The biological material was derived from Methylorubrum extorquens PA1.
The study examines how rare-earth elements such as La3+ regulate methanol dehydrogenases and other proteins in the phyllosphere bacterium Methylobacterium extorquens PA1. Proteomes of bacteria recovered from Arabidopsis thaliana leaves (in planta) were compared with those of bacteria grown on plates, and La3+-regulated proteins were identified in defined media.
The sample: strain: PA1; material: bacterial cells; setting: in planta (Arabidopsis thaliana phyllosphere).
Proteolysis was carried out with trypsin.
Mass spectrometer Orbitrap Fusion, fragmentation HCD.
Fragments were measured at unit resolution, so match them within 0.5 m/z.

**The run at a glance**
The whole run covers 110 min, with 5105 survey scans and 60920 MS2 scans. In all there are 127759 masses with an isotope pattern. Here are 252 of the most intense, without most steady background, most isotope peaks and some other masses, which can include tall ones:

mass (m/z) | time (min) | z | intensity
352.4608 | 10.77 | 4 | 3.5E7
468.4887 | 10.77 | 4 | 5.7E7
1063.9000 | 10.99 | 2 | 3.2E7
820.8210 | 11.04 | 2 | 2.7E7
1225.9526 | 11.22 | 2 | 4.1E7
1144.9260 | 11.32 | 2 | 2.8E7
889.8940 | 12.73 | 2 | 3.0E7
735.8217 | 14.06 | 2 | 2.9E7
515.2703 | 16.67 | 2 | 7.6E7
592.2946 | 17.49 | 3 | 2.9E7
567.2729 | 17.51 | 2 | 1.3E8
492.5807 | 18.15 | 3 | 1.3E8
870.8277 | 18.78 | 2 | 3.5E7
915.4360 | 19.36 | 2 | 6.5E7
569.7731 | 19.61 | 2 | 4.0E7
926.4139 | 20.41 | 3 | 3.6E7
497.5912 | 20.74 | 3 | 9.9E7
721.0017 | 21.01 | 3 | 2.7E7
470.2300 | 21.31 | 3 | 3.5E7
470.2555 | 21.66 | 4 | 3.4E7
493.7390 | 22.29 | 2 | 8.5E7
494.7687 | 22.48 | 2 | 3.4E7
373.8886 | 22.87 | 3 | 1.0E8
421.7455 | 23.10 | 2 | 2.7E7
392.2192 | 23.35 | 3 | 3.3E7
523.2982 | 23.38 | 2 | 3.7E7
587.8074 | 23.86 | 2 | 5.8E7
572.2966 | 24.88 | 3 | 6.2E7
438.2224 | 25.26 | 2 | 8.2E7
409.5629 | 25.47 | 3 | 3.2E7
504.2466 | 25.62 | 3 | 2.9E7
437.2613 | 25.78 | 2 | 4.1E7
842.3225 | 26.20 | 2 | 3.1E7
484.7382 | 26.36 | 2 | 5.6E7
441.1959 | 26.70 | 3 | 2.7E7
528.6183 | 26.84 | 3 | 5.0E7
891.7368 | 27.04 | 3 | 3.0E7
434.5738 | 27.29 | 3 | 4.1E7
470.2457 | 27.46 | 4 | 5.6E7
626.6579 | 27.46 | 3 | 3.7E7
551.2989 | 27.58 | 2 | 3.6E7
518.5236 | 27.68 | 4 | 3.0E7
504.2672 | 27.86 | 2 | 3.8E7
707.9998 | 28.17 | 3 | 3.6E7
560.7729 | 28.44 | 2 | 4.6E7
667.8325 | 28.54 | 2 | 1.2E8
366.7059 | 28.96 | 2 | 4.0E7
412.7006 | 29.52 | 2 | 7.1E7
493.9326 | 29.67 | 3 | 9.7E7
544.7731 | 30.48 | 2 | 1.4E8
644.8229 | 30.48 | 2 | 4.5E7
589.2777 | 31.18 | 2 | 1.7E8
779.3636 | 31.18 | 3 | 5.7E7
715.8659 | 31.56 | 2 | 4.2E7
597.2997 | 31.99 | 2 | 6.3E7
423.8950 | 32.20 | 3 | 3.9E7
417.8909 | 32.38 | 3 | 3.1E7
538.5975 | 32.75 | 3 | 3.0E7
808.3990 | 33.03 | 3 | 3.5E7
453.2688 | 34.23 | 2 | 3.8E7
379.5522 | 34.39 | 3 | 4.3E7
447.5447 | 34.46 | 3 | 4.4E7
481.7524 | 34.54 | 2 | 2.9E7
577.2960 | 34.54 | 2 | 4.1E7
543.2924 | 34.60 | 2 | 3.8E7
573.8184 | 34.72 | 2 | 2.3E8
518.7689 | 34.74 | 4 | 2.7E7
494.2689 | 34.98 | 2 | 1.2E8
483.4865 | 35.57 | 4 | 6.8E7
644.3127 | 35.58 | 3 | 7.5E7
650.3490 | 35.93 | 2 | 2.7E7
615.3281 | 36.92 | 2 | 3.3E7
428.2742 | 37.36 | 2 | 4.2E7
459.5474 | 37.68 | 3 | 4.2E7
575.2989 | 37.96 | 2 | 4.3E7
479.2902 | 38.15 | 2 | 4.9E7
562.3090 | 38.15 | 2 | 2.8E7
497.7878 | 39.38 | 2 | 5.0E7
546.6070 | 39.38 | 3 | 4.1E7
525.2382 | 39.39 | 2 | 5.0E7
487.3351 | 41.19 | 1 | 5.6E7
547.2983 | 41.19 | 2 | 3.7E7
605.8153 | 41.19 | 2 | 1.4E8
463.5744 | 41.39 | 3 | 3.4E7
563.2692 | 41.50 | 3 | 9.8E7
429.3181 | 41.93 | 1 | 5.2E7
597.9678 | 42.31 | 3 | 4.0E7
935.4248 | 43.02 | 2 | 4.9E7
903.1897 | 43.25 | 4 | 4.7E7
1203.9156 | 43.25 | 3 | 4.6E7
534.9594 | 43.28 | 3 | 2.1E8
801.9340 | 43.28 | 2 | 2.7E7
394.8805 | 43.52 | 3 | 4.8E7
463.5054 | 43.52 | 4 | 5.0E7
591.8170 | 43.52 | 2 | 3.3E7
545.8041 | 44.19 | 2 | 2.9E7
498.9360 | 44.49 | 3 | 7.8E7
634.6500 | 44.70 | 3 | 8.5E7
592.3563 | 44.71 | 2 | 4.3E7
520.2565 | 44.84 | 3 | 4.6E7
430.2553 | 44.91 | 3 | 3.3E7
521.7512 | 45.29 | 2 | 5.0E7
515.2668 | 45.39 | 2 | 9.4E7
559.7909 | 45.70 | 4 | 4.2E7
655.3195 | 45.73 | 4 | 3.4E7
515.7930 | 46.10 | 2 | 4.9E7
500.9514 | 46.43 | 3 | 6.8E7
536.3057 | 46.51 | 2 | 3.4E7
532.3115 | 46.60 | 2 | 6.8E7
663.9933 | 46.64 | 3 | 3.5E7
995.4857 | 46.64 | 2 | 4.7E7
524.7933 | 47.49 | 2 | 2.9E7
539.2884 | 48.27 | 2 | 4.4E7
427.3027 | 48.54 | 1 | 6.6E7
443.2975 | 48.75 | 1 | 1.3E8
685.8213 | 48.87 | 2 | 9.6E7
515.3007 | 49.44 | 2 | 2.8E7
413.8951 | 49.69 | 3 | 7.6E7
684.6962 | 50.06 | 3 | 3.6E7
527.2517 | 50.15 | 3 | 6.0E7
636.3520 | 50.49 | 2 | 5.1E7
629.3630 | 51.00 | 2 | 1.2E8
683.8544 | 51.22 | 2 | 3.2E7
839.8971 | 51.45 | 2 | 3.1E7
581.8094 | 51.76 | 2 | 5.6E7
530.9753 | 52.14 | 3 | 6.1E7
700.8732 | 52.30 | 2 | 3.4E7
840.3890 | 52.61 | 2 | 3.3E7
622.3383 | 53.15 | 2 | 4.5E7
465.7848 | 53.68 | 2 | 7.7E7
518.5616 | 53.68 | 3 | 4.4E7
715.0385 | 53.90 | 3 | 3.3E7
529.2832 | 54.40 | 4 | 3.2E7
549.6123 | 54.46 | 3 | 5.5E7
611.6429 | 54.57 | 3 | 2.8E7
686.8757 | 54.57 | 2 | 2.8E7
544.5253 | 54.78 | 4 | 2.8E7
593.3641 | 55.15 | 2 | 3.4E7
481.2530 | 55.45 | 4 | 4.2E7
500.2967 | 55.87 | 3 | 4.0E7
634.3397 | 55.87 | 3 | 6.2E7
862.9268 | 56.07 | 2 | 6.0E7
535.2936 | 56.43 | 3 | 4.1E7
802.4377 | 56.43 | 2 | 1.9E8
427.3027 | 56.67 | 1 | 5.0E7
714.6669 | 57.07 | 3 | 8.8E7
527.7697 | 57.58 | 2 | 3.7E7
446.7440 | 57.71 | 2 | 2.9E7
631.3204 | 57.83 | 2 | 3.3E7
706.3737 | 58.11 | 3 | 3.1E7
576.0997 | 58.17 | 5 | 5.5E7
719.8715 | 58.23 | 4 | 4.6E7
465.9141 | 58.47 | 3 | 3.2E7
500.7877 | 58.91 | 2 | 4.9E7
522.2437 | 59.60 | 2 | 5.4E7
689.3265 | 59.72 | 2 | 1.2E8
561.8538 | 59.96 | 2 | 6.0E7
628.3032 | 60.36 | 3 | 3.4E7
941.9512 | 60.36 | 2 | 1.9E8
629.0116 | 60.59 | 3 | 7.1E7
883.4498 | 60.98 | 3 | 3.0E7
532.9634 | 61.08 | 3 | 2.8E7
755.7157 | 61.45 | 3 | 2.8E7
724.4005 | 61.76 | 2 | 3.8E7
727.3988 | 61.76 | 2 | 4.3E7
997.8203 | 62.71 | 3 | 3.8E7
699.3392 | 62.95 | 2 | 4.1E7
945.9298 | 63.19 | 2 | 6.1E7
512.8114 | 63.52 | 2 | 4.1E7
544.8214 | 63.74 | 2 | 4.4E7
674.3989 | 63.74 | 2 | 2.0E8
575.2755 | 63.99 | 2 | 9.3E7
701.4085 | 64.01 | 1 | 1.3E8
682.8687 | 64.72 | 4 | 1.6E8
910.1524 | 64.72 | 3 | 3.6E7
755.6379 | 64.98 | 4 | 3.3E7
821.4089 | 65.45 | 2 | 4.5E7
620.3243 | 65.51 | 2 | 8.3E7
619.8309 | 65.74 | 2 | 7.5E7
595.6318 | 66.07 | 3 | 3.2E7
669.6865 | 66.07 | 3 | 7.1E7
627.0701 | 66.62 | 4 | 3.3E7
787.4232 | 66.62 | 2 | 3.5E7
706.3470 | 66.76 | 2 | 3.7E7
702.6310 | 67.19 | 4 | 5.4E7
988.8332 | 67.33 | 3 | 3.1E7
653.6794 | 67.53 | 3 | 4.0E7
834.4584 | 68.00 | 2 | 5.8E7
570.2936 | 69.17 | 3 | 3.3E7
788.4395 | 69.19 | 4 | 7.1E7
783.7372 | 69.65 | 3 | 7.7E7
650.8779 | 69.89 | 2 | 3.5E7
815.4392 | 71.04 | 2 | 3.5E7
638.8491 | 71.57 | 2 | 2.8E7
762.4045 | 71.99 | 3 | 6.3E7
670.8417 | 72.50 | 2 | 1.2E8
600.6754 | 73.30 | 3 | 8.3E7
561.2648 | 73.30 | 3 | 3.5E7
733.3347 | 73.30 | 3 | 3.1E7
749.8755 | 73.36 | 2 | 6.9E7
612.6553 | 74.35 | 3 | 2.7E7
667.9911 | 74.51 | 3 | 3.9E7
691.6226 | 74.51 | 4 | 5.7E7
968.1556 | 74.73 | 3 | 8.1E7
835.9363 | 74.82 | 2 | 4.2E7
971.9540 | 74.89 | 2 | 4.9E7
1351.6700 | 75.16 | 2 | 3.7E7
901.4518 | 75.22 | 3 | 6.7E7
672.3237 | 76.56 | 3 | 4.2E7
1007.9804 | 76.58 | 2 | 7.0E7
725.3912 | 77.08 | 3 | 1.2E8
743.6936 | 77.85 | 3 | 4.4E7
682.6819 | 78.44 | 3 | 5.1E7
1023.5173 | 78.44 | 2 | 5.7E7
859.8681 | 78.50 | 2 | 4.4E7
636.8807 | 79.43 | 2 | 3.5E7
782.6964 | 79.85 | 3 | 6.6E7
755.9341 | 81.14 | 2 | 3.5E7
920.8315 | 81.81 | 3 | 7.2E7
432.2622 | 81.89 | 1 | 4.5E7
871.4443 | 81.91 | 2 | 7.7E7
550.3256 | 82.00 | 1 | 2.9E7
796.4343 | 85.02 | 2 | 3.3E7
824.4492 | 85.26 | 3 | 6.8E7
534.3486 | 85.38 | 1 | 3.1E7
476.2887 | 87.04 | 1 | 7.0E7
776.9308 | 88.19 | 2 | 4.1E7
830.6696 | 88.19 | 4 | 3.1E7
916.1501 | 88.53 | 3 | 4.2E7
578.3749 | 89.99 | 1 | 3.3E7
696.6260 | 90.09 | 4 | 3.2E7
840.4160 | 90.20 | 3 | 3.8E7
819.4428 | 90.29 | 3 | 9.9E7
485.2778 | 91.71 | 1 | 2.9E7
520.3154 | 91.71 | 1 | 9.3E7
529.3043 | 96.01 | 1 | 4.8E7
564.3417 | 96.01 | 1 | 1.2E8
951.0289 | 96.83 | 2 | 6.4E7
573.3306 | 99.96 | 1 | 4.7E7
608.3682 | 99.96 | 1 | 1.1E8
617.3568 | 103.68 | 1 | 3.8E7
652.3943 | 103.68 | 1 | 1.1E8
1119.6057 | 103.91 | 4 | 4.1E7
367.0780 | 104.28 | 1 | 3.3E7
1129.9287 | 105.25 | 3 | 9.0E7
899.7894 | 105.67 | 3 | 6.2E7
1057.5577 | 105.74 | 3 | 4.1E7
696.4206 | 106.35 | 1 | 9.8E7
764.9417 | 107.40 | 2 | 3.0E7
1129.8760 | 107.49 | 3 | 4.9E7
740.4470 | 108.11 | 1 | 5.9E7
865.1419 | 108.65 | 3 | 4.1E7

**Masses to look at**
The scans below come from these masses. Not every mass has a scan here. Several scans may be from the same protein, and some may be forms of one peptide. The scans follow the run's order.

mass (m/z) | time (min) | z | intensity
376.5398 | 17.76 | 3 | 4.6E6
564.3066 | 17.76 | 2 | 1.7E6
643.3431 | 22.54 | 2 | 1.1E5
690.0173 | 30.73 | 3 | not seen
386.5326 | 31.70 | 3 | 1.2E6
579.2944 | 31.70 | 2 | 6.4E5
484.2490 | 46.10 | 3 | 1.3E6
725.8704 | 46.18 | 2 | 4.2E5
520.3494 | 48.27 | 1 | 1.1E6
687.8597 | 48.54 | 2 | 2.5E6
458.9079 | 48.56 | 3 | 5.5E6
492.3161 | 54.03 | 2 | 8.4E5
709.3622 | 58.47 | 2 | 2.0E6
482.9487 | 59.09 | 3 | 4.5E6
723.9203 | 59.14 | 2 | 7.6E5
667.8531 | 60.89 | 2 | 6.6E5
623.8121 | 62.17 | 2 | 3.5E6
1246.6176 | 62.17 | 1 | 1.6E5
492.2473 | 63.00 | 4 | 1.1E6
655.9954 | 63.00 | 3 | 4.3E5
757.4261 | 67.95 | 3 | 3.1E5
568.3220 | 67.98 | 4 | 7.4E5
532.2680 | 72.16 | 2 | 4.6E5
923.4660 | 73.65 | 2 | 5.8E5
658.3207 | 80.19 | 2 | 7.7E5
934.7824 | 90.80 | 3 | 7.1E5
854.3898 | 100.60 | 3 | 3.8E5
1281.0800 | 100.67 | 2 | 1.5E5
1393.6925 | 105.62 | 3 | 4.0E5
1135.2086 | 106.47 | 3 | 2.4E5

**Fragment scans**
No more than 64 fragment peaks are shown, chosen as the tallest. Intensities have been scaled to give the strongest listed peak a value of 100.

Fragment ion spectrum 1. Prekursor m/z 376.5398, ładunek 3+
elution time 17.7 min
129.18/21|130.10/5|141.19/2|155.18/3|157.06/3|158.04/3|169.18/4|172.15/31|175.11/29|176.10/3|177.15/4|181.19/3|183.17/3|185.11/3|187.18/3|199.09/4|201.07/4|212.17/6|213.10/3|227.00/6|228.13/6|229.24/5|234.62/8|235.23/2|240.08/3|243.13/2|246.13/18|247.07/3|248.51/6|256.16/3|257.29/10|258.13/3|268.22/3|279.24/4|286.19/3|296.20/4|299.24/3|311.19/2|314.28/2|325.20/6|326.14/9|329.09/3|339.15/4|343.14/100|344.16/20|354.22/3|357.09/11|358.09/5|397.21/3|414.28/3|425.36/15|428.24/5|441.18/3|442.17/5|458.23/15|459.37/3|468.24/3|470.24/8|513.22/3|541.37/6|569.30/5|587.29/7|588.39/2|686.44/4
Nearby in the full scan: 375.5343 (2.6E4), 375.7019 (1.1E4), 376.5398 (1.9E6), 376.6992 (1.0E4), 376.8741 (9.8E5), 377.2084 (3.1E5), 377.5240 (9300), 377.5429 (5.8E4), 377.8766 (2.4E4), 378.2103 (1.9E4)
Peaks accounted for: 175.11 [y1 +R] | 246.13 [y2 +A] | 343.14 [y3 +P] | 172.15 [y3 2+] | 458.23 [y4 +D] | 587.29 [y5 +E] | 357.09 [b3 +VKE] | 428.24 [b4 +A] | 541.37 [b5 +L] | 326.14 [y3-NH3] | 339.15 [b3-H2O] | 459.37 [y4 iso1] | 588.39 [y5 iso1]
Best candidate: VKEALEDPAR - very high, 99%
Source protein: Dihydrolipoyllysine-residue succinyltransferase component of 2-oxoglutarate dehydrogenase complex (odhB, A0AAX3WJI1, Methylorubrum extorquens)

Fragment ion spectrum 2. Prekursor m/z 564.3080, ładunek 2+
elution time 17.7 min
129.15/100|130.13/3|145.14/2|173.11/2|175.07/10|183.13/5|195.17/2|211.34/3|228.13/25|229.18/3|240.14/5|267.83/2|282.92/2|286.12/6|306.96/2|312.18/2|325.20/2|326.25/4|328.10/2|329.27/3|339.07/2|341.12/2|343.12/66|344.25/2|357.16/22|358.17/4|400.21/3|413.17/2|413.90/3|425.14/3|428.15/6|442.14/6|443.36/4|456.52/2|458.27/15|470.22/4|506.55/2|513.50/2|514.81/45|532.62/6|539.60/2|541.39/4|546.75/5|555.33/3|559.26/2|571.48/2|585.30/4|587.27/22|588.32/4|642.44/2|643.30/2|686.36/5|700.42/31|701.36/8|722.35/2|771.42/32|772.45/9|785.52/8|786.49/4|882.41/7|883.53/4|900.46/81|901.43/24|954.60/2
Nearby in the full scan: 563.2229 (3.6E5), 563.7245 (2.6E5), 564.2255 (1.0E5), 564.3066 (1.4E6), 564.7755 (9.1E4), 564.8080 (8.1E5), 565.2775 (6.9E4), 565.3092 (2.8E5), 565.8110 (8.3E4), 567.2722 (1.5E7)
Same neutral mass as scan 1, in a different charge state and at about the same time. Shared peaks include that scan's b3, b4, b5, y1, y3, y4 and y5.
Peaks accounted for: 175.07 [y1 +R] | 343.12 [y3 +PA] | 458.27 [y4 +D] | 587.27 [y5 +E] | 700.42 [y6 +L] | 771.42 [y7 +A] | 900.46 [y8 +E] | 514.81 [y9 2+ +K] | 228.13 [b2 +VK] | 357.16 [b3 +E] | 428.15 [b4 +A] | 541.39 [b5 +L] | 785.52 [b7 +ED] | 325.20 [y3-H2O] | 326.25 [y3-NH3] | 329.27 [a3] | 400.21 [a4] | 555.33 [p-H2O 2+] | 358.17 [b3 iso1] | 588.32 [y5 iso1] | 701.36 [y6 iso1] | 772.45 [y7 iso1] | 786.49 [b7 iso1] | 901.43 [y8 iso1]
Best candidate: VKEALEDPAR - very high, 99%
Source protein: Dihydrolipoyllysine-residue succinyltransferase component of 2-oxoglutarate dehydrogenase complex (odhB, A0AAX3WJI1, Methylorubrum extorquens)

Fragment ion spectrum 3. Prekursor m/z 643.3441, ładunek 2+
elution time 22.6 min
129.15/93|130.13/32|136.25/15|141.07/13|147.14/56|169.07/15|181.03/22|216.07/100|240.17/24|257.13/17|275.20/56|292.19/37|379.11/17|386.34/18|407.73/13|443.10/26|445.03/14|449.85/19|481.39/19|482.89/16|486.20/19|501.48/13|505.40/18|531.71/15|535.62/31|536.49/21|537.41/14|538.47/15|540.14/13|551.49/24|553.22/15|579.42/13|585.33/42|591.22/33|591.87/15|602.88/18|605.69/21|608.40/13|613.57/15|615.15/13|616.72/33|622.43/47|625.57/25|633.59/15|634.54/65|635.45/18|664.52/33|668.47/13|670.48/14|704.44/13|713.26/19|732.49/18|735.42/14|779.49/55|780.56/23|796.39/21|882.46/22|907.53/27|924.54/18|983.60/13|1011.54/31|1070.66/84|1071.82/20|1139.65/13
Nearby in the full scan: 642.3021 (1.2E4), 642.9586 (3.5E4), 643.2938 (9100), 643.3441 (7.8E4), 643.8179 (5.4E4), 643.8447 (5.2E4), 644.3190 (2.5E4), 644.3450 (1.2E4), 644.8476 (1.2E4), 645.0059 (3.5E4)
Peaks accounted for: 147.14 [y1 +K] | 275.20 [y2 +K] | 551.49 [y4 +FE] | 664.52 [y5 +I] | 779.49 [y6 +D] | 907.53 [y7 +K] | 1070.66 [y8 +Y] | 216.07 [b2 +SQ] | 379.11 [b3 +Y] | 622.43 [b5 +KD] | 735.42 [b6 +I] | 882.46 [b7 +F] | 1011.54 [b8 +E] | 1139.65 [b9 +K] | 129.15 [y1-H2O] | 386.34 [y3-H2O] | 634.54 [p-H2O 2+] | 136.25 [imm(Y)] | 780.56 [y6 iso1] | 1071.82 [y8 iso1]
Best candidate: SQYKDIFEKK - very high, 99%
Source protein: Dihydrolipoyllysine-residue succinyltransferase component of 2-oxoglutarate dehydrogenase complex (odhB, A0AAX3WJI1, Methylorubrum extorquens)

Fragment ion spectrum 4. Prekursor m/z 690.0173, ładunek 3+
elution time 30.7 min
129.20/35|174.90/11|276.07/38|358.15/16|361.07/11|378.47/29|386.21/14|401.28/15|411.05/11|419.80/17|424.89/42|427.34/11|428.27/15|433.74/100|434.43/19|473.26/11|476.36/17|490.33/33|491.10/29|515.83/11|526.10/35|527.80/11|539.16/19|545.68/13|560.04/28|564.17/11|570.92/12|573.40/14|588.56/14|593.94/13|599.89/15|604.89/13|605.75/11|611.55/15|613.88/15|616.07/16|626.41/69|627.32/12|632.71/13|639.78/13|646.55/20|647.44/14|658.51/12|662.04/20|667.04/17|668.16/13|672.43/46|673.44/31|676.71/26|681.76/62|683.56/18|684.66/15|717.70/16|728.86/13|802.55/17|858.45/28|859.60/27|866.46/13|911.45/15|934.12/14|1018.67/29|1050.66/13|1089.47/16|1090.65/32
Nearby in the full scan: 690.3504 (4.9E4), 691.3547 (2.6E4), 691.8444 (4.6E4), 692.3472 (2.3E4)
Peaks accounted for: 276.07 [y2 +TR] | 401.28 [y7 2+] | 858.45 [y8 +G] | 1018.67 [y9 +C(+57.02)] | 1089.47 [y10 +A] | 545.68 [y10 2+] | 564.17 [b6] | 866.46 [b9 +SSQ] | 433.74 [b9 2+] | 490.33 [b10 2+ +I] | 1050.66 [b11 +A] | 526.10 [b11 2+] | 129.20 [a1]
Best candidate: RAAGHASSQIAC(+57.02)GPVTLDTR - high, 90%
Source protein: Putative DNA-binding response regulator in two-component regulatory system (TK0001_4608, A0A2N9AVE5, Methylorubrum extorquens)

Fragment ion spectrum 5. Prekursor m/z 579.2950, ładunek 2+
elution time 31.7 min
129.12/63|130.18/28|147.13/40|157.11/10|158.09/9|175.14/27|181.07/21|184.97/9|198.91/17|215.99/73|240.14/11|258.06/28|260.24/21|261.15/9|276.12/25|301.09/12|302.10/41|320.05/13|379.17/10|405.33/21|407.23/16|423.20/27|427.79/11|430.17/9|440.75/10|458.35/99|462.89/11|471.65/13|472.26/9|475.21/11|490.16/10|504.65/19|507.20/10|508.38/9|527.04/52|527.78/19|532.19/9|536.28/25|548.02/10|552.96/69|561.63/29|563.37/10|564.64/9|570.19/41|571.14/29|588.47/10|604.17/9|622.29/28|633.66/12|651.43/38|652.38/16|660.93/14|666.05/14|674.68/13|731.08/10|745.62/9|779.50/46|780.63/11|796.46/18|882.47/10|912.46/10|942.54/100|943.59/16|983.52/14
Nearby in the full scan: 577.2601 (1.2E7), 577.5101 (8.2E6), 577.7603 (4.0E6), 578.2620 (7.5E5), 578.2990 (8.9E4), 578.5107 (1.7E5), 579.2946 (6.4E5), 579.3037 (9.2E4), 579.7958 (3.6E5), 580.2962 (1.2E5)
Compared with scan 3, this peptide measures about 128.10 Da lighter. The peaks in common include scan 3's b2, b3, b5, b7 and y1. Moved by the same mass: that scan's y4 to 423.20 (y3 here), y5 to 536.28 (y4 here), y6 to 651.43 (y5 here), y7 to 779.50 (y6 here), y8 to 942.54 (y7 here).
Peaks accounted for: 147.13 [y1 +K] | 276.12 [y2 +E] | 423.20 [y3 +F] | 536.28 [y4 +I] | 651.43 [y5 +D] | 779.50 [y6 +K] | 942.54 [y7 +Y] | 215.99 [b2 +SQ] | 379.17 [b3 +Y] | 507.20 [b4 +K] | 622.29 [b5 +D] | 882.47 [b7 +IF] | 129.12 [y1-H2O] | 983.52 [a8] | 570.19 [p-H2O 2+] | 652.38 [y5 iso1] | 780.63 [y6 iso1] | 943.59 [y7 iso1]
Best candidate: SQYKDIFEK - very high, 99%
Source protein: Dihydrolipoyllysine-residue succinyltransferase component of 2-oxoglutarate dehydrogenase complex (odhB, A0AAX3WJI1, Methylorubrum extorquens)

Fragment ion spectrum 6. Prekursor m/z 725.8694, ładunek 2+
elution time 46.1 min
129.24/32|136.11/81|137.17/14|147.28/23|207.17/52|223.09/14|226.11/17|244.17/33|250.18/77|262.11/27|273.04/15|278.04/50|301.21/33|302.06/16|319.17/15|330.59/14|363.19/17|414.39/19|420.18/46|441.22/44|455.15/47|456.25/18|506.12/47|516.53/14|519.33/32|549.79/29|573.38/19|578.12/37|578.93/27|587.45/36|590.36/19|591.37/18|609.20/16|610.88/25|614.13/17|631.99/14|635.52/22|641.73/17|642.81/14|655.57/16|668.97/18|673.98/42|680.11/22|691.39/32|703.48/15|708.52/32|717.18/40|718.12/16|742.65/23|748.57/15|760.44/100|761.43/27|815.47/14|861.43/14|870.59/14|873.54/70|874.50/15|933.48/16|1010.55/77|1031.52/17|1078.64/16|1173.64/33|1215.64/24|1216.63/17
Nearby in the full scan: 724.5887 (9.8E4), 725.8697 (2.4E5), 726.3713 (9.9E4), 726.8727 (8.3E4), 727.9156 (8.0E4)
Peaks accounted for: 262.11 [y2 +DK] | 363.19 [y3 +T] | 420.18 [y4 +G] | 519.33 [y5 +V] | 590.36 [y6 +A] | 703.48 [y7 +I] | 760.44 [y8 +G] | 873.54 [y9 +I] | 1010.55 [y10 +H] | 506.12 [y10 2+] | 1173.64 [y11 +Y] | 587.45 [y11 2+] | 668.97 [y12 2+ +Y] | 278.04 [b2 +NY] | 441.22 [b3 +Y] | 578.12 [b4 +H] | 691.39 [b5 +I] | 861.43 [b7 +GI] | 1031.52 [b9 +AV] | 516.53 [b9 2+] | 244.17 [y2-H2O] | 250.18 [a2] | 717.18 [p-H2O 2+] | 136.11 [imm(Y)] | 761.43 [y8 iso1] | 874.50 [y9 iso1]
Best candidate: NYYHIGIAVGTDK - very high, 99%
Source protein: Dihydrolipoyllysine-residue succinyltransferase component of 2-oxoglutarate dehydrogenase complex (odhB, A0AAX3WJI1, Methylorubrum extorquens)

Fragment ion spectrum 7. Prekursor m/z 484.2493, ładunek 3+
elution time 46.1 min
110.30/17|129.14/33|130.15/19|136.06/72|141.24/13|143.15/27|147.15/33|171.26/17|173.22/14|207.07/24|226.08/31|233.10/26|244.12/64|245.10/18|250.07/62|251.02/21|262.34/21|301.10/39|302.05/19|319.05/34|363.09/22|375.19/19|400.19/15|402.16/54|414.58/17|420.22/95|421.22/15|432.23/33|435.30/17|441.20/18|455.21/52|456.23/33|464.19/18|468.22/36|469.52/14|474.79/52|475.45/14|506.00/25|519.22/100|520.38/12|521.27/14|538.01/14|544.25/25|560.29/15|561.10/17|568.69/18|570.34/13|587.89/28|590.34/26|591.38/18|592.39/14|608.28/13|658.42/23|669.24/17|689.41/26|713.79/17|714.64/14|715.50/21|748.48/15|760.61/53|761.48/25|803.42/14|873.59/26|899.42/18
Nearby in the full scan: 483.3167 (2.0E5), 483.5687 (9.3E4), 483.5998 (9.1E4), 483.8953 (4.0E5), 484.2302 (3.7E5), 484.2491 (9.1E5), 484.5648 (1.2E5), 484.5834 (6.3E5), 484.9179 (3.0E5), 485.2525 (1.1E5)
Same neutral mass as scan 6, at another charge and at about the same time. Recurring here: scan 6's b3, y3, y4, y5, y6, y9 and y10 2+.
Peaks accounted for: 147.15 [y1 +K] | 363.09 [y3 +TD] | 420.22 [y4 +G] | 519.22 [y5 +V] | 590.34 [y6 +A] | 873.59 [y9 +IGI] | 506.00 [y10 2+ +H] | 441.20 [b3 +NYY] | 748.48 [b6 +HIG] | 129.14 [y1-H2O] | 560.29 [b4-H2O] | 250.07 [a2] | 136.06 [imm(Y)] | 421.22 [y4 iso1] | 520.38 [y5 iso1]
Best candidate: NYYHIGIAVGTDK - very high, 99%
Source protein: Dihydrolipoyllysine-residue succinyltransferase component of 2-oxoglutarate dehydrogenase complex (odhB, A0AAX3WJI1, Methylorubrum extorquens)

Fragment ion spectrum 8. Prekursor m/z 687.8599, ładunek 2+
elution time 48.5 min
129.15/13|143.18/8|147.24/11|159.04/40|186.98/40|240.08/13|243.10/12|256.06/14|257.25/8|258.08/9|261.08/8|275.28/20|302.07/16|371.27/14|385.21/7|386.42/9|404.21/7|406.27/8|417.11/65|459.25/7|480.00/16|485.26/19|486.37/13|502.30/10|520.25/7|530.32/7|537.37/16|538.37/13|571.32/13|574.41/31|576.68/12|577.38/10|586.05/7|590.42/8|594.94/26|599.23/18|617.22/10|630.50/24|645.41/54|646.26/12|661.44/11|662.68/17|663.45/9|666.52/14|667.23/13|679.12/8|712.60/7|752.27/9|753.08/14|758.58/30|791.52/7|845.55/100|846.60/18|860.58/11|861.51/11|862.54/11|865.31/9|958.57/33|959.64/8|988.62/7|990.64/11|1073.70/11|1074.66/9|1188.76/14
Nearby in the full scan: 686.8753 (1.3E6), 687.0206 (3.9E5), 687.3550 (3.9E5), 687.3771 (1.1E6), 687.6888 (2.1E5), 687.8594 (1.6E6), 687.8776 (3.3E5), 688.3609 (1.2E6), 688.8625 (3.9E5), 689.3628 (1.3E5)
Peaks accounted for: 147.24 [y1 +K] | 275.28 [y2 +K] | 404.21 [y3 +E] | 574.41 [y5 +GI] | 645.41 [y6 +A] | 758.58 [y7 +I] | 845.55 [y8 +S] | 958.57 [y9 +L] | 480.00 [y9 2+] | 1073.70 [y10 +D] | 537.37 [y10 2+] | 1188.76 [y11 +D] | 594.94 [y11 2+] | 630.50 [y12 2+ +A] | 186.98 [b2 +DA] | 302.07 [b3 +D] | 417.11 [b4 +D] | 530.32 [b5 +L] | 617.22 [b6 +S] | 129.15 [y1-H2O] | 586.05 [y11-H2O 2+] | 599.23 [b6-H2O] | 159.04 [a2] | 502.30 [a5] | 679.12 [p-H2O 2+] | 646.26 [y6 iso1] | 846.60 [y8 iso1] | 959.64 [y9 iso1] | 1074.66 [y10 iso1]
Best candidate: DADDLSIAGIEKK - very high, 99%
Source protein: Dihydrolipoyllysine-residue succinyltransferase component of 2-oxoglutarate dehydrogenase complex (odhB, A0AAX3WJI1, Methylorubrum extorquens)

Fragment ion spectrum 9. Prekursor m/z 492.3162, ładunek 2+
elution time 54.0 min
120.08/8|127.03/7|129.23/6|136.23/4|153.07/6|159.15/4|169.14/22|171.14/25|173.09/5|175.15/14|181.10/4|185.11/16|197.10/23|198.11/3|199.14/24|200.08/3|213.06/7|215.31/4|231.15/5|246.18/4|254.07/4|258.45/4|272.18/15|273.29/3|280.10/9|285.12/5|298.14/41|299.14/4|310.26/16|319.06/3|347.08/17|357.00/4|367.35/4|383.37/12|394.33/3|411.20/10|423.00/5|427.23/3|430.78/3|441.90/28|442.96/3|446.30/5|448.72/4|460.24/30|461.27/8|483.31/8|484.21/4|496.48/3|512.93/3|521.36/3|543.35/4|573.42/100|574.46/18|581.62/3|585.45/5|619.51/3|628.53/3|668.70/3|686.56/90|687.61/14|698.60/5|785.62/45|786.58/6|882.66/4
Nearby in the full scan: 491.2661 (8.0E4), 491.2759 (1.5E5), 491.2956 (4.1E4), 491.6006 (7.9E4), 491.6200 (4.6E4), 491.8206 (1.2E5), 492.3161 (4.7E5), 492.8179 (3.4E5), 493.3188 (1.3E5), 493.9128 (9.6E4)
Peaks accounted for: 175.15 [y1 +R] | 246.18 [y2 +A] | 347.08 [y3 +T] | 460.24 [y4 +L] | 573.42 [y5 +I] | 686.56 [y6 +I] | 785.62 [y7 +V] | 882.66 [y8 +P] | 441.90 [y8 2+] | 199.14 [b2 +TP] | 298.14 [b3 +V] | 411.20 [b4 +I] | 181.10 [b2-H2O] | 280.10 [b3-H2O] | 619.51 [b6-H2O] | 171.14 [a2] | 383.37 [a4] | 483.31 [p-H2O 2+] | 461.27 [y4 iso1] | 574.46 [y5 iso1] | 687.61 [y6 iso1] | 786.58 [y7 iso1]
Best candidate: TPVIILTAR - very high, 99%
Source protein: Putative DNA-binding response regulator in two-component regulatory system (TK0001_4608, A0A2N9AVE5, Methylorubrum extorquens)

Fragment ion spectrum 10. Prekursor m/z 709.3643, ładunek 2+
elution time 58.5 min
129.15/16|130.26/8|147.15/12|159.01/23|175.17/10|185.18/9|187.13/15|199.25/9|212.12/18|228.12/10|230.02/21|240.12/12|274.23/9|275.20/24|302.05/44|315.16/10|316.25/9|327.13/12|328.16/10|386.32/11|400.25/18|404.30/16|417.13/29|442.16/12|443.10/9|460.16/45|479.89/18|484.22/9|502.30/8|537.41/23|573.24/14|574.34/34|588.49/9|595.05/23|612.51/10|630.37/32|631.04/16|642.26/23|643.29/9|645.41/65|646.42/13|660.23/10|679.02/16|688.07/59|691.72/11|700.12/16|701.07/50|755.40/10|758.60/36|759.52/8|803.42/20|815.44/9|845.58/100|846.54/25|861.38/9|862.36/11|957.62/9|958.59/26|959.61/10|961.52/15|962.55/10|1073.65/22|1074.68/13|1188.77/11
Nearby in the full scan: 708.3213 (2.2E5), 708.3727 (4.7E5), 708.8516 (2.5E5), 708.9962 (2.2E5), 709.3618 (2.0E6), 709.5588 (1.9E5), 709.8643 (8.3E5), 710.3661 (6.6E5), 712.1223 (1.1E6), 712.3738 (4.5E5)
Compared with scan 8, this peptide measures about 43.01 Da heavier. Shared peaks include that scan's y8, y9, y9 2+, y10, y10 2+, y11, y11 2+ and y12 2+. Moved by the same mass: that scan's b2 to 230.02, b4 to 460.16, b5 to 573.24, b6 to 660.23.
Peaks accounted for: 147.15 [y1 +K] | 275.20 [y2 +K] | 404.30 [y3 +E] | 574.34 [y5 +GI] | 645.41 [y6 +A] | 758.60 [y7 +I] | 845.58 [y8 +S] | 958.59 [y9 +L] | 479.89 [y9 2+] | 1073.65 [y10 +D] | 537.41 [y10 2+] | 1188.77 [y11 +D] | 595.05 [y11 2+] | 630.37 [y12 2+ +A] | 159.01 [b1 +(+43.01)-D] | 230.02 [b2 +A] | 460.16 [b4 +DD] | 573.24 [b5 +L] | 660.23 [b6 +S] | 129.15 [y1-H2O] | 212.12 [b2-H2O] | 327.13 [b3-H2O] | 442.16 [b4-H2O] | 642.26 [b6-H2O] | 755.40 [b7-H2O] | 643.29 [b6-H2O iso1] | 646.42 [y6 iso1] | 759.52 [y7 iso1] | 846.54 [y8 iso1] | 959.61 [y9 iso1] | 1074.68 [y10 iso1]
Best candidate: (+43.01)-DADDLSIAGIEKK - moderate, 75%
Source protein: Dihydrolipoyllysine-residue succinyltransferase component of 2-oxoglutarate dehydrogenase complex (odhB, A0AAX3WJI1, Methylorubrum extorquens), if the peptide is right

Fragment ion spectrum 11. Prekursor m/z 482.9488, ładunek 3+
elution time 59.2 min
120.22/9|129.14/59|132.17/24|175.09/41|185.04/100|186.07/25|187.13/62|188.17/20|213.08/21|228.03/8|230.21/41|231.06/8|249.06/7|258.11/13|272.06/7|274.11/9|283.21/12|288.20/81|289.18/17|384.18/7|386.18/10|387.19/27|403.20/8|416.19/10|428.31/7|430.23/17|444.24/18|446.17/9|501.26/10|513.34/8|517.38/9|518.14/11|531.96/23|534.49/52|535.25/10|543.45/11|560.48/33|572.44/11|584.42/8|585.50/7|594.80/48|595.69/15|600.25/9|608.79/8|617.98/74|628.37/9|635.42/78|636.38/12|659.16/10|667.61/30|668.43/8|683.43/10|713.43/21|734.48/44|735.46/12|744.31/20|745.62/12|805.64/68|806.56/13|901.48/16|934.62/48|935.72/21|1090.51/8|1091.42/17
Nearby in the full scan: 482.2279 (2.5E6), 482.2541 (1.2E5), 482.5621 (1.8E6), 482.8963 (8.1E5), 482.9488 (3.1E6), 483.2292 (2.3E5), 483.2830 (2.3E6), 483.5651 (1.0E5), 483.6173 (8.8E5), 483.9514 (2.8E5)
Peaks accounted for: 175.09 [y1 +R] | 274.11 [y2 +V] | 387.19 [y3 +L] | 534.49 [y4 +F] | 635.42 [y5 +T] | 734.48 [y6 +V] | 805.64 [y7 +A] | 403.20 [y7 2+] | 934.62 [y8 +E] | 531.96 [y9 2+ +K] | 560.48 [y10 2+ +G] | 617.98 [y11 2+ +D] | 667.61 [y12 2+ +V] | 213.08 [b2 +IV] | 513.34 [b5 +DGK] | 713.43 [b7 +EA] | 517.38 [y4-NH3] | 608.79 [y11-H2O 2+] | 185.04 [a2] | 120.22 [imm(F)] | 636.38 [y5 iso1] | 735.46 [y6 iso1] | 806.56 [y7 iso1] | 935.72 [y8 iso1]
Best candidate: IVDGKEAVTFLVR - very high, 99%
Source protein: Dihydrolipoyllysine-residue succinyltransferase component of 2-oxoglutarate dehydrogenase complex (odhB, A0AAX3WJI1, Methylorubrum extorquens)

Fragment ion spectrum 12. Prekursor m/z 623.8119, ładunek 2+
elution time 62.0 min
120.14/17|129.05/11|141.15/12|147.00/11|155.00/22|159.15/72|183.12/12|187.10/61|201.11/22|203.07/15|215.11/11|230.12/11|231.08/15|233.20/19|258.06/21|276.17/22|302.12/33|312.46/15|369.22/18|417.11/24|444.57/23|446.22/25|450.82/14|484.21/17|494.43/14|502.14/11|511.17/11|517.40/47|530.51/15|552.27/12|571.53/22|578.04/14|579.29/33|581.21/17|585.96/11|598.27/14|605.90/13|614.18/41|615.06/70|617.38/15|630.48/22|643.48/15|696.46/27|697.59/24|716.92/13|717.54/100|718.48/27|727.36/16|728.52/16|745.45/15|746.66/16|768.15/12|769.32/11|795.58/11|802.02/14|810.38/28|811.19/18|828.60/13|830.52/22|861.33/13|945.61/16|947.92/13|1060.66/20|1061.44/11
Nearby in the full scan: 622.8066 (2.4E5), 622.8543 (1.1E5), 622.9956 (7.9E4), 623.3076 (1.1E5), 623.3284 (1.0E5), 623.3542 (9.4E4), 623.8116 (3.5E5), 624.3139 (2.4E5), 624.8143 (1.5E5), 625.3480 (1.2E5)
Compared with scan 8, the neutral mass is about 128.10 Da lighter. The peaks in common include scan 8's b2, b3, b4, b6 and y1. Moved by the same mass: scan 8's y3 to 276.17 (y2 here), y5 to 446.22 (y4 here), y6 to 517.40 (y5 here), y7 to 630.48 (y6 here), y8 to 717.54 (y7 here).
Peaks accounted for: 147.00 [y1 +K] | 276.17 [y2 +E] | 446.22 [y4 +GI] | 517.40 [y5 +A] | 630.48 [y6 +I] | 717.54 [y7 +S] | 830.52 [y8 +L] | 945.61 [y9 +D] | 1060.66 [y10 +D] | 187.10 [b2 +DA] | 302.12 [b3 +D] | 417.11 [b4 +D] | 617.38 [b6 +LS] | 129.05 [y1-H2O] | 159.15 [a2] | 615.06 [p-H2O 2+] | 718.48 [y7 iso1]
Best candidate: DADDLSIAGIEK - very high, 99%
Source protein: Dihydrolipoyllysine-residue succinyltransferase component of 2-oxoglutarate dehydrogenase complex (odhB, A0AAX3WJI1, Methylorubrum extorquens)

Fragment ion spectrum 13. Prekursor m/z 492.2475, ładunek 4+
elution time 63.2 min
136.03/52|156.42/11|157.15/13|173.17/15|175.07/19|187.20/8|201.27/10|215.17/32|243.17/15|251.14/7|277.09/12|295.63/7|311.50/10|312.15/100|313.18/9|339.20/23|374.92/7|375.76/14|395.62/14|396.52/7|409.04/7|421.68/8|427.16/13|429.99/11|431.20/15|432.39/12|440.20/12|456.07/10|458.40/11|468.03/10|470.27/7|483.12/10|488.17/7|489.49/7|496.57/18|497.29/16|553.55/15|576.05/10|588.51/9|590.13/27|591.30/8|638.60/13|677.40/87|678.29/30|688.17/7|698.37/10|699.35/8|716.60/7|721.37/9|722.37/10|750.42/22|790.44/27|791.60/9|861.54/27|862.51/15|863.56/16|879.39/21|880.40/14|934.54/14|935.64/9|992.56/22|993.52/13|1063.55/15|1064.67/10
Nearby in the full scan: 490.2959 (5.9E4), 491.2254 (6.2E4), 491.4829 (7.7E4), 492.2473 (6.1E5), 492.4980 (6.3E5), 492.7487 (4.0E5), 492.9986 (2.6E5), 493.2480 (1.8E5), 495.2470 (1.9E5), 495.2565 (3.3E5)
Peaks accounted for: 175.07 [y1 +R] | 312.15 [y2 +H] | 427.16 [y3 +D] | 590.13 [y4 +Y] | 295.63 [y4 2+] | 677.40 [y5 +S] | 339.20 [y5 2+] | 790.44 [y6 +L] | 861.54 [y7 +A] | 243.17 [b2 +IE] | 470.27 [b4 +AR] | 698.37 [b6 +PM] | 992.56 [b8 +MY] | 553.55 [b9 2+ +L] | 215.17 [a2] | 136.03 [imm(Y)] | 591.30 [y4 iso1] | 678.29 [y5 iso1] | 791.60 [y6 iso1] | 993.52 [b8 iso1]
Best candidate: IEARPMMYLALSYDHR - very high, 99%
Source protein: Dihydrolipoyllysine-residue succinyltransferase component of 2-oxoglutarate dehydrogenase complex (odhB, A0AAX3WJI1, Methylorubrum extorquens)

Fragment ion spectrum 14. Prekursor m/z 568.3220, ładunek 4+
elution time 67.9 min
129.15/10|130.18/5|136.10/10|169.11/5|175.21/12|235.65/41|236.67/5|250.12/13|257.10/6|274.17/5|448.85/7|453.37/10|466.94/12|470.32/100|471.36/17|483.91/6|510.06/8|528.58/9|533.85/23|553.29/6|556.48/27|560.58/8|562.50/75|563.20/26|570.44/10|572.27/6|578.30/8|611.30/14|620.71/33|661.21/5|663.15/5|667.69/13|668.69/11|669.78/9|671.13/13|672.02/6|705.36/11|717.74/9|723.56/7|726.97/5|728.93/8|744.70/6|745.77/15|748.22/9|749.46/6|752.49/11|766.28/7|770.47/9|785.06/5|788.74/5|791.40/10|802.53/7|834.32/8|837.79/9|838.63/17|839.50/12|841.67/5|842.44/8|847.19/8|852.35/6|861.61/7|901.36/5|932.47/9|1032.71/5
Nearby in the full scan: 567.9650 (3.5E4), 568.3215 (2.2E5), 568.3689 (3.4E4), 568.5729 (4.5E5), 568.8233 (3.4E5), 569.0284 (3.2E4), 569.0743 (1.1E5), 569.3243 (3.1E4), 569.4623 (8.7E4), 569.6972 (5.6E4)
Peaks accounted for: 175.21 [y1 +R] | 274.17 [y2 +V] | 470.32 [y4 +PV] | 235.65 [y4 2+] | 838.63 [y8] | 483.91 [y9 2+ +K] | 620.71 [y12 2+ +GTD] | 705.36 [y14 2+ +AV] | 847.19 [y17 2+ +IGI] | 578.30 [b4] | 748.22 [b6 +IG] | 861.61 [b7 +I] | 932.47 [b8 +A] | 466.94 [b8 2+] | 745.77 [b14 2+] | 901.36 [b17 2+ +LVV] | 453.37 [y4-NH3] | 250.12 [a2] | 136.10 [imm(Y)] | 471.36 [y4 iso1]
Best candidate: NYYHIGIAVGTDKGLVVPVVR - very high, 99%
Source protein: Dihydrolipoyllysine-residue succinyltransferase component of 2-oxoglutarate dehydrogenase complex (odhB, A0AAX3WJI1, Methylorubrum extorquens)

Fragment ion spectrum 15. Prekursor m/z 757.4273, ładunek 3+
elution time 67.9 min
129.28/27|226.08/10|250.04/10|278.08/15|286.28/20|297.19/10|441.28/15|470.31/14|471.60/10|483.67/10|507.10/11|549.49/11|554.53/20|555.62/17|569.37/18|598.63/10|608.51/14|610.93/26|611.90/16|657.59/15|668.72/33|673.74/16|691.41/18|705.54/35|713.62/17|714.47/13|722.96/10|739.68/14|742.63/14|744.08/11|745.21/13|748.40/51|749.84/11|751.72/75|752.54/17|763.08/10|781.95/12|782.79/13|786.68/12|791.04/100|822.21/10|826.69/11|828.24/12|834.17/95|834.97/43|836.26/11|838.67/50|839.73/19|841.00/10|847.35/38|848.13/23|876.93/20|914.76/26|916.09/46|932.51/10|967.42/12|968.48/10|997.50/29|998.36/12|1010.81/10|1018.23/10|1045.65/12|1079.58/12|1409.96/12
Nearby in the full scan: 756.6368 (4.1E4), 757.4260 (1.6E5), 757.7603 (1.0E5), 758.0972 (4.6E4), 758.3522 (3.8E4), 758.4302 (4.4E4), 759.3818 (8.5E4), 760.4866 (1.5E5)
Same neutral mass as scan 14, in a different charge state and at about the same time. Recurring here: scan 14's b6, b8, y4, y8, y14 2+ and y17 2+.
Peaks accounted for: 470.31 [y4] | 569.37 [y5 +V] | 668.72 [y6 +V] | 838.67 [y8 +GL] | 1409.96 [y14] | 705.54 [y14 2+] | 847.35 [y17 2+ +IGI] | 997.50 [y19 2+ +YH] | 278.08 [b2 +NY] | 441.28 [b3 +Y] | 691.41 [b5 +HI] | 748.40 [b6 +G] | 932.51 [b8 +IA] | 751.72 [p-H2O 3+] | 839.73 [y8 iso1]
Best candidate: NYYHIGIAVGTDKGLVVPVVR - very high, 99%
Source protein: Dihydrolipoyllysine-residue succinyltransferase component of 2-oxoglutarate dehydrogenase complex (odhB, A0AAX3WJI1, Methylorubrum extorquens)

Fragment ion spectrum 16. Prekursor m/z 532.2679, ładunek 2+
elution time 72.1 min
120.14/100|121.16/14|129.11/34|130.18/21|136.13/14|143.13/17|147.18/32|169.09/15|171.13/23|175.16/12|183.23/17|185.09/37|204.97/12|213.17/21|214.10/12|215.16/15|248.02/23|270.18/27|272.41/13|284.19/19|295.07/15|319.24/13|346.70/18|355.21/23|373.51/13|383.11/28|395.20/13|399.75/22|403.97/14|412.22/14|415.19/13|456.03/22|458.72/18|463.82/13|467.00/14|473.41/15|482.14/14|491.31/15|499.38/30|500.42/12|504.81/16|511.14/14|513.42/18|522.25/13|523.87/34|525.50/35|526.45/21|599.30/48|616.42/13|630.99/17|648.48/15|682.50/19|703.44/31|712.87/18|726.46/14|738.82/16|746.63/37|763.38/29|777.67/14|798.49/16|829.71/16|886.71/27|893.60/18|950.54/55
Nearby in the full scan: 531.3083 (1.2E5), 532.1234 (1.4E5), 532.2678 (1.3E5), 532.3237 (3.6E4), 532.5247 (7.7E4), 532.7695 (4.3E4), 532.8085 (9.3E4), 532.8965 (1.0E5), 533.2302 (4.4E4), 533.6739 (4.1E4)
Peaks accounted for: 147.18 [y1 +K] | 248.02 [y2 +T] | 395.20 [y3 +F] | 599.30 [y5 +GF] | 746.63 [y6 +M(+15.99)] | 893.60 [y7 +F] | 950.54 [y8 +G] | 171.13 [b2 +LG] | 522.25 [b5 +FM(+15.99)G] | 129.11 [y1-H2O] | 798.49 [b7-H2O] | 143.13 [a2] | 120.14 [imm(F)]
Best candidate: LGFM(+15.99)GFFTK - very high, 99%
Source protein: Dihydrolipoyllysine-residue succinyltransferase component of 2-oxoglutarate dehydrogenase complex (odhB, A0AAX3WJI1, Methylorubrum extorquens)

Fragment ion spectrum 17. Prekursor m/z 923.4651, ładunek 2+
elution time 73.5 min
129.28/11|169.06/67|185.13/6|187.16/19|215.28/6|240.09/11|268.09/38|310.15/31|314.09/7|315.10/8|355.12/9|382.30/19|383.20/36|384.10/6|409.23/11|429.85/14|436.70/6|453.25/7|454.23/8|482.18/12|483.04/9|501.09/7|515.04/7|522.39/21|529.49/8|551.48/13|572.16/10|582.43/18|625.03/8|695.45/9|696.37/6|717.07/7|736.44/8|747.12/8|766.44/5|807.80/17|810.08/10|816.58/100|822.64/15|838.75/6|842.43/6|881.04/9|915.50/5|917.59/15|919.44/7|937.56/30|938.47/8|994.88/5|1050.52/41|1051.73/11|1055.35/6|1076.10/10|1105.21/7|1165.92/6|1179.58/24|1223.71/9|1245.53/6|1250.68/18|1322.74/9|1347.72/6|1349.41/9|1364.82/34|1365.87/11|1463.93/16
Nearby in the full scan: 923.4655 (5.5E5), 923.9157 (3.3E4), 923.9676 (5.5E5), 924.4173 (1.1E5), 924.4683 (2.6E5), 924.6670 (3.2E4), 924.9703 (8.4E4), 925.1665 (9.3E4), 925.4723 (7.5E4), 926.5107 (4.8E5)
Peaks accounted for: 310.15 [y2 +YK] | 409.23 [y3 +V] | 522.39 [y4 +L] | 822.64 [y7 +GQD] | 937.56 [y8 +D] | 1050.52 [y9 +I] | 1179.58 [y10 +E] | 1250.68 [y11 +A] | 1364.82 [y12 +N] | 1463.93 [y13 +V] | 816.58 [y15 2+ +PA] | 215.28 [b2 +DV] | 383.20 [b4 +PA] | 482.18 [b5 +V] | 129.28 [y1-H2O] | 919.44 [y8-H2O] | 1347.72 [y12-NH3] | 187.16 [a2] | 355.12 [a4] | 454.23 [a5] | 384.10 [b4 iso1] | 938.47 [y8 iso1] | 1365.87 [y12 iso1]
Best candidate: DVPAVNAEIDGQDLVYK - very high, 99%
Source protein: Dihydrolipoyllysine-residue succinyltransferase component of 2-oxoglutarate dehydrogenase complex (odhB, A0AAX3WJI1, Methylorubrum extorquens)

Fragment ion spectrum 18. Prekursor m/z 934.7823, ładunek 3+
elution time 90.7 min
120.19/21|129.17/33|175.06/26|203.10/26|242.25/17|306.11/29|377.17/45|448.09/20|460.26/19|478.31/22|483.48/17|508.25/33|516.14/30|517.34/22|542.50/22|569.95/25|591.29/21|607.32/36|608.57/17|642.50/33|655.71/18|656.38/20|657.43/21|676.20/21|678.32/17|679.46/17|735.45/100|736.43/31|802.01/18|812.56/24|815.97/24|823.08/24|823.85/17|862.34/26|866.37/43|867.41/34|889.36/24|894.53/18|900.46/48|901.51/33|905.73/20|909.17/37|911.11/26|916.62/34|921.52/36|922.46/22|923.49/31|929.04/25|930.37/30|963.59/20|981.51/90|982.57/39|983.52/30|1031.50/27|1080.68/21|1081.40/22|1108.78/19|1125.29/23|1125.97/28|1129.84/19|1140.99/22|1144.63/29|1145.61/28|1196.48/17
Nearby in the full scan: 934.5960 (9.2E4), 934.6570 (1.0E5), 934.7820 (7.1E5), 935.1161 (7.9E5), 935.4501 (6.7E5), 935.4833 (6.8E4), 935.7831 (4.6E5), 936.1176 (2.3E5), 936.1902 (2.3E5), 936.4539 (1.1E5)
Peaks accounted for: 175.06 [y1 +R] | 306.11 [y2 +M] | 377.17 [y3 +A] | 508.25 [y4 +M] | 607.32 [y5 +V] | 678.32 [y6 +A] | 735.45 [y7 +G] | 866.37 [y8 +M] | 981.51 [y9 +D] | 242.25 [b2 +LK] | 657.43 [b6] | 900.46 [b9 +TAA] | 1031.50 [b10 +M] | 516.14 [b10 2+] | 1144.63 [b11 +L] | 862.34 [b16 2+] | 929.04 [p-H2O 3+] | 120.19 [imm(F)] | 736.43 [y7 iso1] | 901.51 [b9 iso1] | 982.57 [y9 iso1]
Best candidate: LKSAQETAAMLTTFNDVDMGAVMAMR - very high, 99%
Source protein: Dihydrolipoyllysine-residue succinyltransferase component of 2-oxoglutarate dehydrogenase complex (odhB, A0AAX3WJI1, Methylorubrum extorquens)

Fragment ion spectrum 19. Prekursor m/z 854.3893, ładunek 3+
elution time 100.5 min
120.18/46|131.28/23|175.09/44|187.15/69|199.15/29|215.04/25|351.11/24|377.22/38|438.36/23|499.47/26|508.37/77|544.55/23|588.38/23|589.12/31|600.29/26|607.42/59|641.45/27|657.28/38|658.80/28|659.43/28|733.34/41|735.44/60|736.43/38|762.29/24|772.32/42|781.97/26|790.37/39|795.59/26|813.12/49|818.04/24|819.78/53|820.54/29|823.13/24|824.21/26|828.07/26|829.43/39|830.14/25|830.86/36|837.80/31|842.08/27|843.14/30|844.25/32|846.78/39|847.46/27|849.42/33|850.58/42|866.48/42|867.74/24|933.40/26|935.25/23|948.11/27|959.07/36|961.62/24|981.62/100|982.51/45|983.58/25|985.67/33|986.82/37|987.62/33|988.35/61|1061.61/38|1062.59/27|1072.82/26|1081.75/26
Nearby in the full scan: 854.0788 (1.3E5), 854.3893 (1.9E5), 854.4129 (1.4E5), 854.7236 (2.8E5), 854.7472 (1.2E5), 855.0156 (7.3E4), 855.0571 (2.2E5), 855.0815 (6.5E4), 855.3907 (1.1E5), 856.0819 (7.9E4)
Against scan 18, the neutral mass is about 241.18 Da lighter. Shared peaks include scan 18's y1, y3, y4, y5, y7, y8 and y9. Moved by the same mass: that scan's b9 to 659.43 (b7 here), b10 to 790.37 (b8 here).
Peaks accounted for: 175.09 [y1 +R] | 377.22 [y3 +AM] | 508.37 [y4 +M] | 607.42 [y5 +V] | 735.44 [y7 +GA] | 866.48 [y8 +M] | 981.62 [y9 +D] | 830.14 [y15 2+] | 588.38 [b6] | 659.43 [b7 +A] | 790.37 [b8 +M] | 641.45 [b7-H2O] | 781.97 [b15-H2O 2+] | 120.18 [imm(F)] | 736.43 [y7 iso1] | 982.51 [y9 iso1]
Best candidate: SAQETAAMLTTFNDVDMGAVMAMR - high, 90%
Source protein: Dihydrolipoyllysine-residue succinyltransferase component of 2-oxoglutarate dehydrogenase complex (odhB, A0AAX3WJI1, Methylorubrum extorquens)

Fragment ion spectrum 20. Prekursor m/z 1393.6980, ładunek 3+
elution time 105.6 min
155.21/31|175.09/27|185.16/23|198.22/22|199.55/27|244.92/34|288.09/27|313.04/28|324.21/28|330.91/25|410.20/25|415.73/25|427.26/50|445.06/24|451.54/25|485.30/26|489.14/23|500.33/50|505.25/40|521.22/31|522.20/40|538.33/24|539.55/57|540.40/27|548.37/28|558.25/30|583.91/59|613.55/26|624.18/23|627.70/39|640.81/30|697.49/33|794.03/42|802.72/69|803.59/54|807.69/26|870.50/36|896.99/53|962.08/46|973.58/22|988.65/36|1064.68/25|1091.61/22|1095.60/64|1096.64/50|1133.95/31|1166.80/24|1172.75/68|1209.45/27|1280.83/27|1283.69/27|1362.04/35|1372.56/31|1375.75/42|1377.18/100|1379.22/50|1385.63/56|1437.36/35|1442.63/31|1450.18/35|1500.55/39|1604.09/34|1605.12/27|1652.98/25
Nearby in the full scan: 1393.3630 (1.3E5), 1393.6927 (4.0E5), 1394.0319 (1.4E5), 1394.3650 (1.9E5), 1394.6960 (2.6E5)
Peaks accounted for: 175.09 [y1 +R] | 500.33 [y4 +GMH] | 613.55 [y5 +L] | 870.50 [y8 +SGI] | 1095.60 [y10 +PQ] | 548.37 [y10 2+] | 1166.80 [y11 +A] | 583.91 [y11 2+] | 1280.83 [y12 +N] | 1604.09 [y15 +PIL] | 802.72 [y15 2+] | 962.08 [y18 2+ +MST] | 1500.55 [y29 2+] | 1652.98 [y32 2+ +GTF] | 558.25 [b5] | 640.81 [y12 2+ or b12 2+] | 697.49 [y13 2+ or b13 2+] | 1375.75 [b13-H2O or y13-H2O] | 1450.18 [y28 2+ or b28 2+] | 1096.64 [y10 iso1] | 1605.12 [y15 iso1]
Best candidate: LSIDEMQGGTFTITNGGIYGSLMSTPILNAPQSGILGMHR selected as M+1 - moderate, 80%; LSIDEMQGGTFTITNGGIYGSLMSTPILN(+0.98)APQSGILGMHR - very low, 5%
Source protein: Dihydrolipoyllysine-residue succinyltransferase component of 2-oxoglutarate dehydrogenase complex (odhB, A0AAX3WJI1, Methylorubrum extorquens)

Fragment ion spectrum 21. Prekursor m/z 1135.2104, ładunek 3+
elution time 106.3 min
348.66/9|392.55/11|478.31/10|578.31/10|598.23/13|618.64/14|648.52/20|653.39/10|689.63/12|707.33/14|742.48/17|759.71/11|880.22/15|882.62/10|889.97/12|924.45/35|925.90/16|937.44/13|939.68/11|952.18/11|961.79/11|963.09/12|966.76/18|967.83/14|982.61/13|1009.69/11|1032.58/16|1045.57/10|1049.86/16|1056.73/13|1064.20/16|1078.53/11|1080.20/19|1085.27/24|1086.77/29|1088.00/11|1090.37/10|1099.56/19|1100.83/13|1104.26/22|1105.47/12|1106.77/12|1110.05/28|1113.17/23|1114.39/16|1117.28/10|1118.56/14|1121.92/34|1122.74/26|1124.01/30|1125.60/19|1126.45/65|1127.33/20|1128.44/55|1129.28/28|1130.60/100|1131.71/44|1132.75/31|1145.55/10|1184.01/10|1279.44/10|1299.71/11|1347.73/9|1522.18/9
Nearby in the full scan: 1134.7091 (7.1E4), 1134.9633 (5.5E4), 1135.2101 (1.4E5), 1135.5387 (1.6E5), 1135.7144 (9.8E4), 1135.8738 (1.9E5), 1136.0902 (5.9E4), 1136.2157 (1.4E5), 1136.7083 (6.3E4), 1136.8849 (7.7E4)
Peaks accounted for: -
Best candidate: unassigned

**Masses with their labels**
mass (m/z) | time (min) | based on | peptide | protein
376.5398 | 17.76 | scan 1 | VKEALEDPAR | odhB
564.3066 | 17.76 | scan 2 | VKEALEDPAR | odhB
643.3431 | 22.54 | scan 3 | SQYKDIFEKK | odhB
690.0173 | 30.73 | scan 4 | RAAGHASSQIAC(+57.02)GPVTLDTR | Putative DNA-binding response regulator in two-component regulatory system (A0A2N9AVE5)
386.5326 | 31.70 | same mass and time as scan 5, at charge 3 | SQYKDIFEK | odhB
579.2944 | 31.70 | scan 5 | SQYKDIFEK | odhB
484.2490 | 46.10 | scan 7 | NYYHIGIAVGTDK | odhB
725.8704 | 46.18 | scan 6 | NYYHIGIAVGTDK | odhB
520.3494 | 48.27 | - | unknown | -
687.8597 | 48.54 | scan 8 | DADDLSIAGIEKK | odhB
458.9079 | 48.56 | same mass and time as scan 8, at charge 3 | DADDLSIAGIEKK | odhB
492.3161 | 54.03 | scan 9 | TPVIILTAR | Putative DNA-binding response regulator in two-component regulatory system (A0A2N9AVE5)
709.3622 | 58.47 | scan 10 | (+43.01)-DADDLSIAGIEKK (uncertain) | odhB, if the peptide is right
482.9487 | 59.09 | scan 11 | IVDGKEAVTFLVR | odhB
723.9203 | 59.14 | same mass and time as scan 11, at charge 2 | IVDGKEAVTFLVR | odhB
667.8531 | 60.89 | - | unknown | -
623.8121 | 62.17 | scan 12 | DADDLSIAGIEK | odhB
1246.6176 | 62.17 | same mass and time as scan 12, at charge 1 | DADDLSIAGIEK | odhB
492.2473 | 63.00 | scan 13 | IEARPMMYLALSYDHR | odhB
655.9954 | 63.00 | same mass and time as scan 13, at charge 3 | IEARPMMYLALSYDHR | odhB
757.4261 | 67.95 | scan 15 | NYYHIGIAVGTDKGLVVPVVR | odhB
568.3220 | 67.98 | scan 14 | NYYHIGIAVGTDKGLVVPVVR | odhB
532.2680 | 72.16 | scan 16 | LGFM(+15.99)GFFTK | odhB
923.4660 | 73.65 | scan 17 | DVPAVNAEIDGQDLVYK | odhB
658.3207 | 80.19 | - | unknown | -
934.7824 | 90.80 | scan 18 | LKSAQETAAMLTTFNDVDMGAVMAMR | odhB
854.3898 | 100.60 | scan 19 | SAQETAAMLTTFNDVDMGAVMAMR | odhB
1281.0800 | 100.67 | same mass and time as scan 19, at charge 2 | SAQETAAMLTTFNDVDMGAVMAMR | odhB
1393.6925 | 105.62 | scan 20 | LSIDEMQGGTFTITNGGIYGSLMSTPILNAPQSGILGMHR selected as M+1 (uncertain) | odhB
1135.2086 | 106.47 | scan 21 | unknown | -

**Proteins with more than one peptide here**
- Scans 1, 2, 3, 5, 6, 7, 8, 11, 12, 13, 14, 15, 16, 17, 18, 19 and 20: 14 peptides of Dihydrolipoyllysine-residue succinyltransferase component of 2-oxoglutarate dehydrogenase complex (odhB, A0AAX3WJI1, Methylorubrum extorquens). These scans cover residues 229-264, 269-277, 285-335, 348-387 and 399-437 of its 442 residues. Scan 10 may belong here too.
- Scans 4 and 9: 2 peptides of Putative DNA-binding response regulator in two-component regulatory system (TK0001_4608, A0A2N9AVE5, Methylorubrum extorquens). These scans cover residues 73-81 and 118-137 of its 225 residues.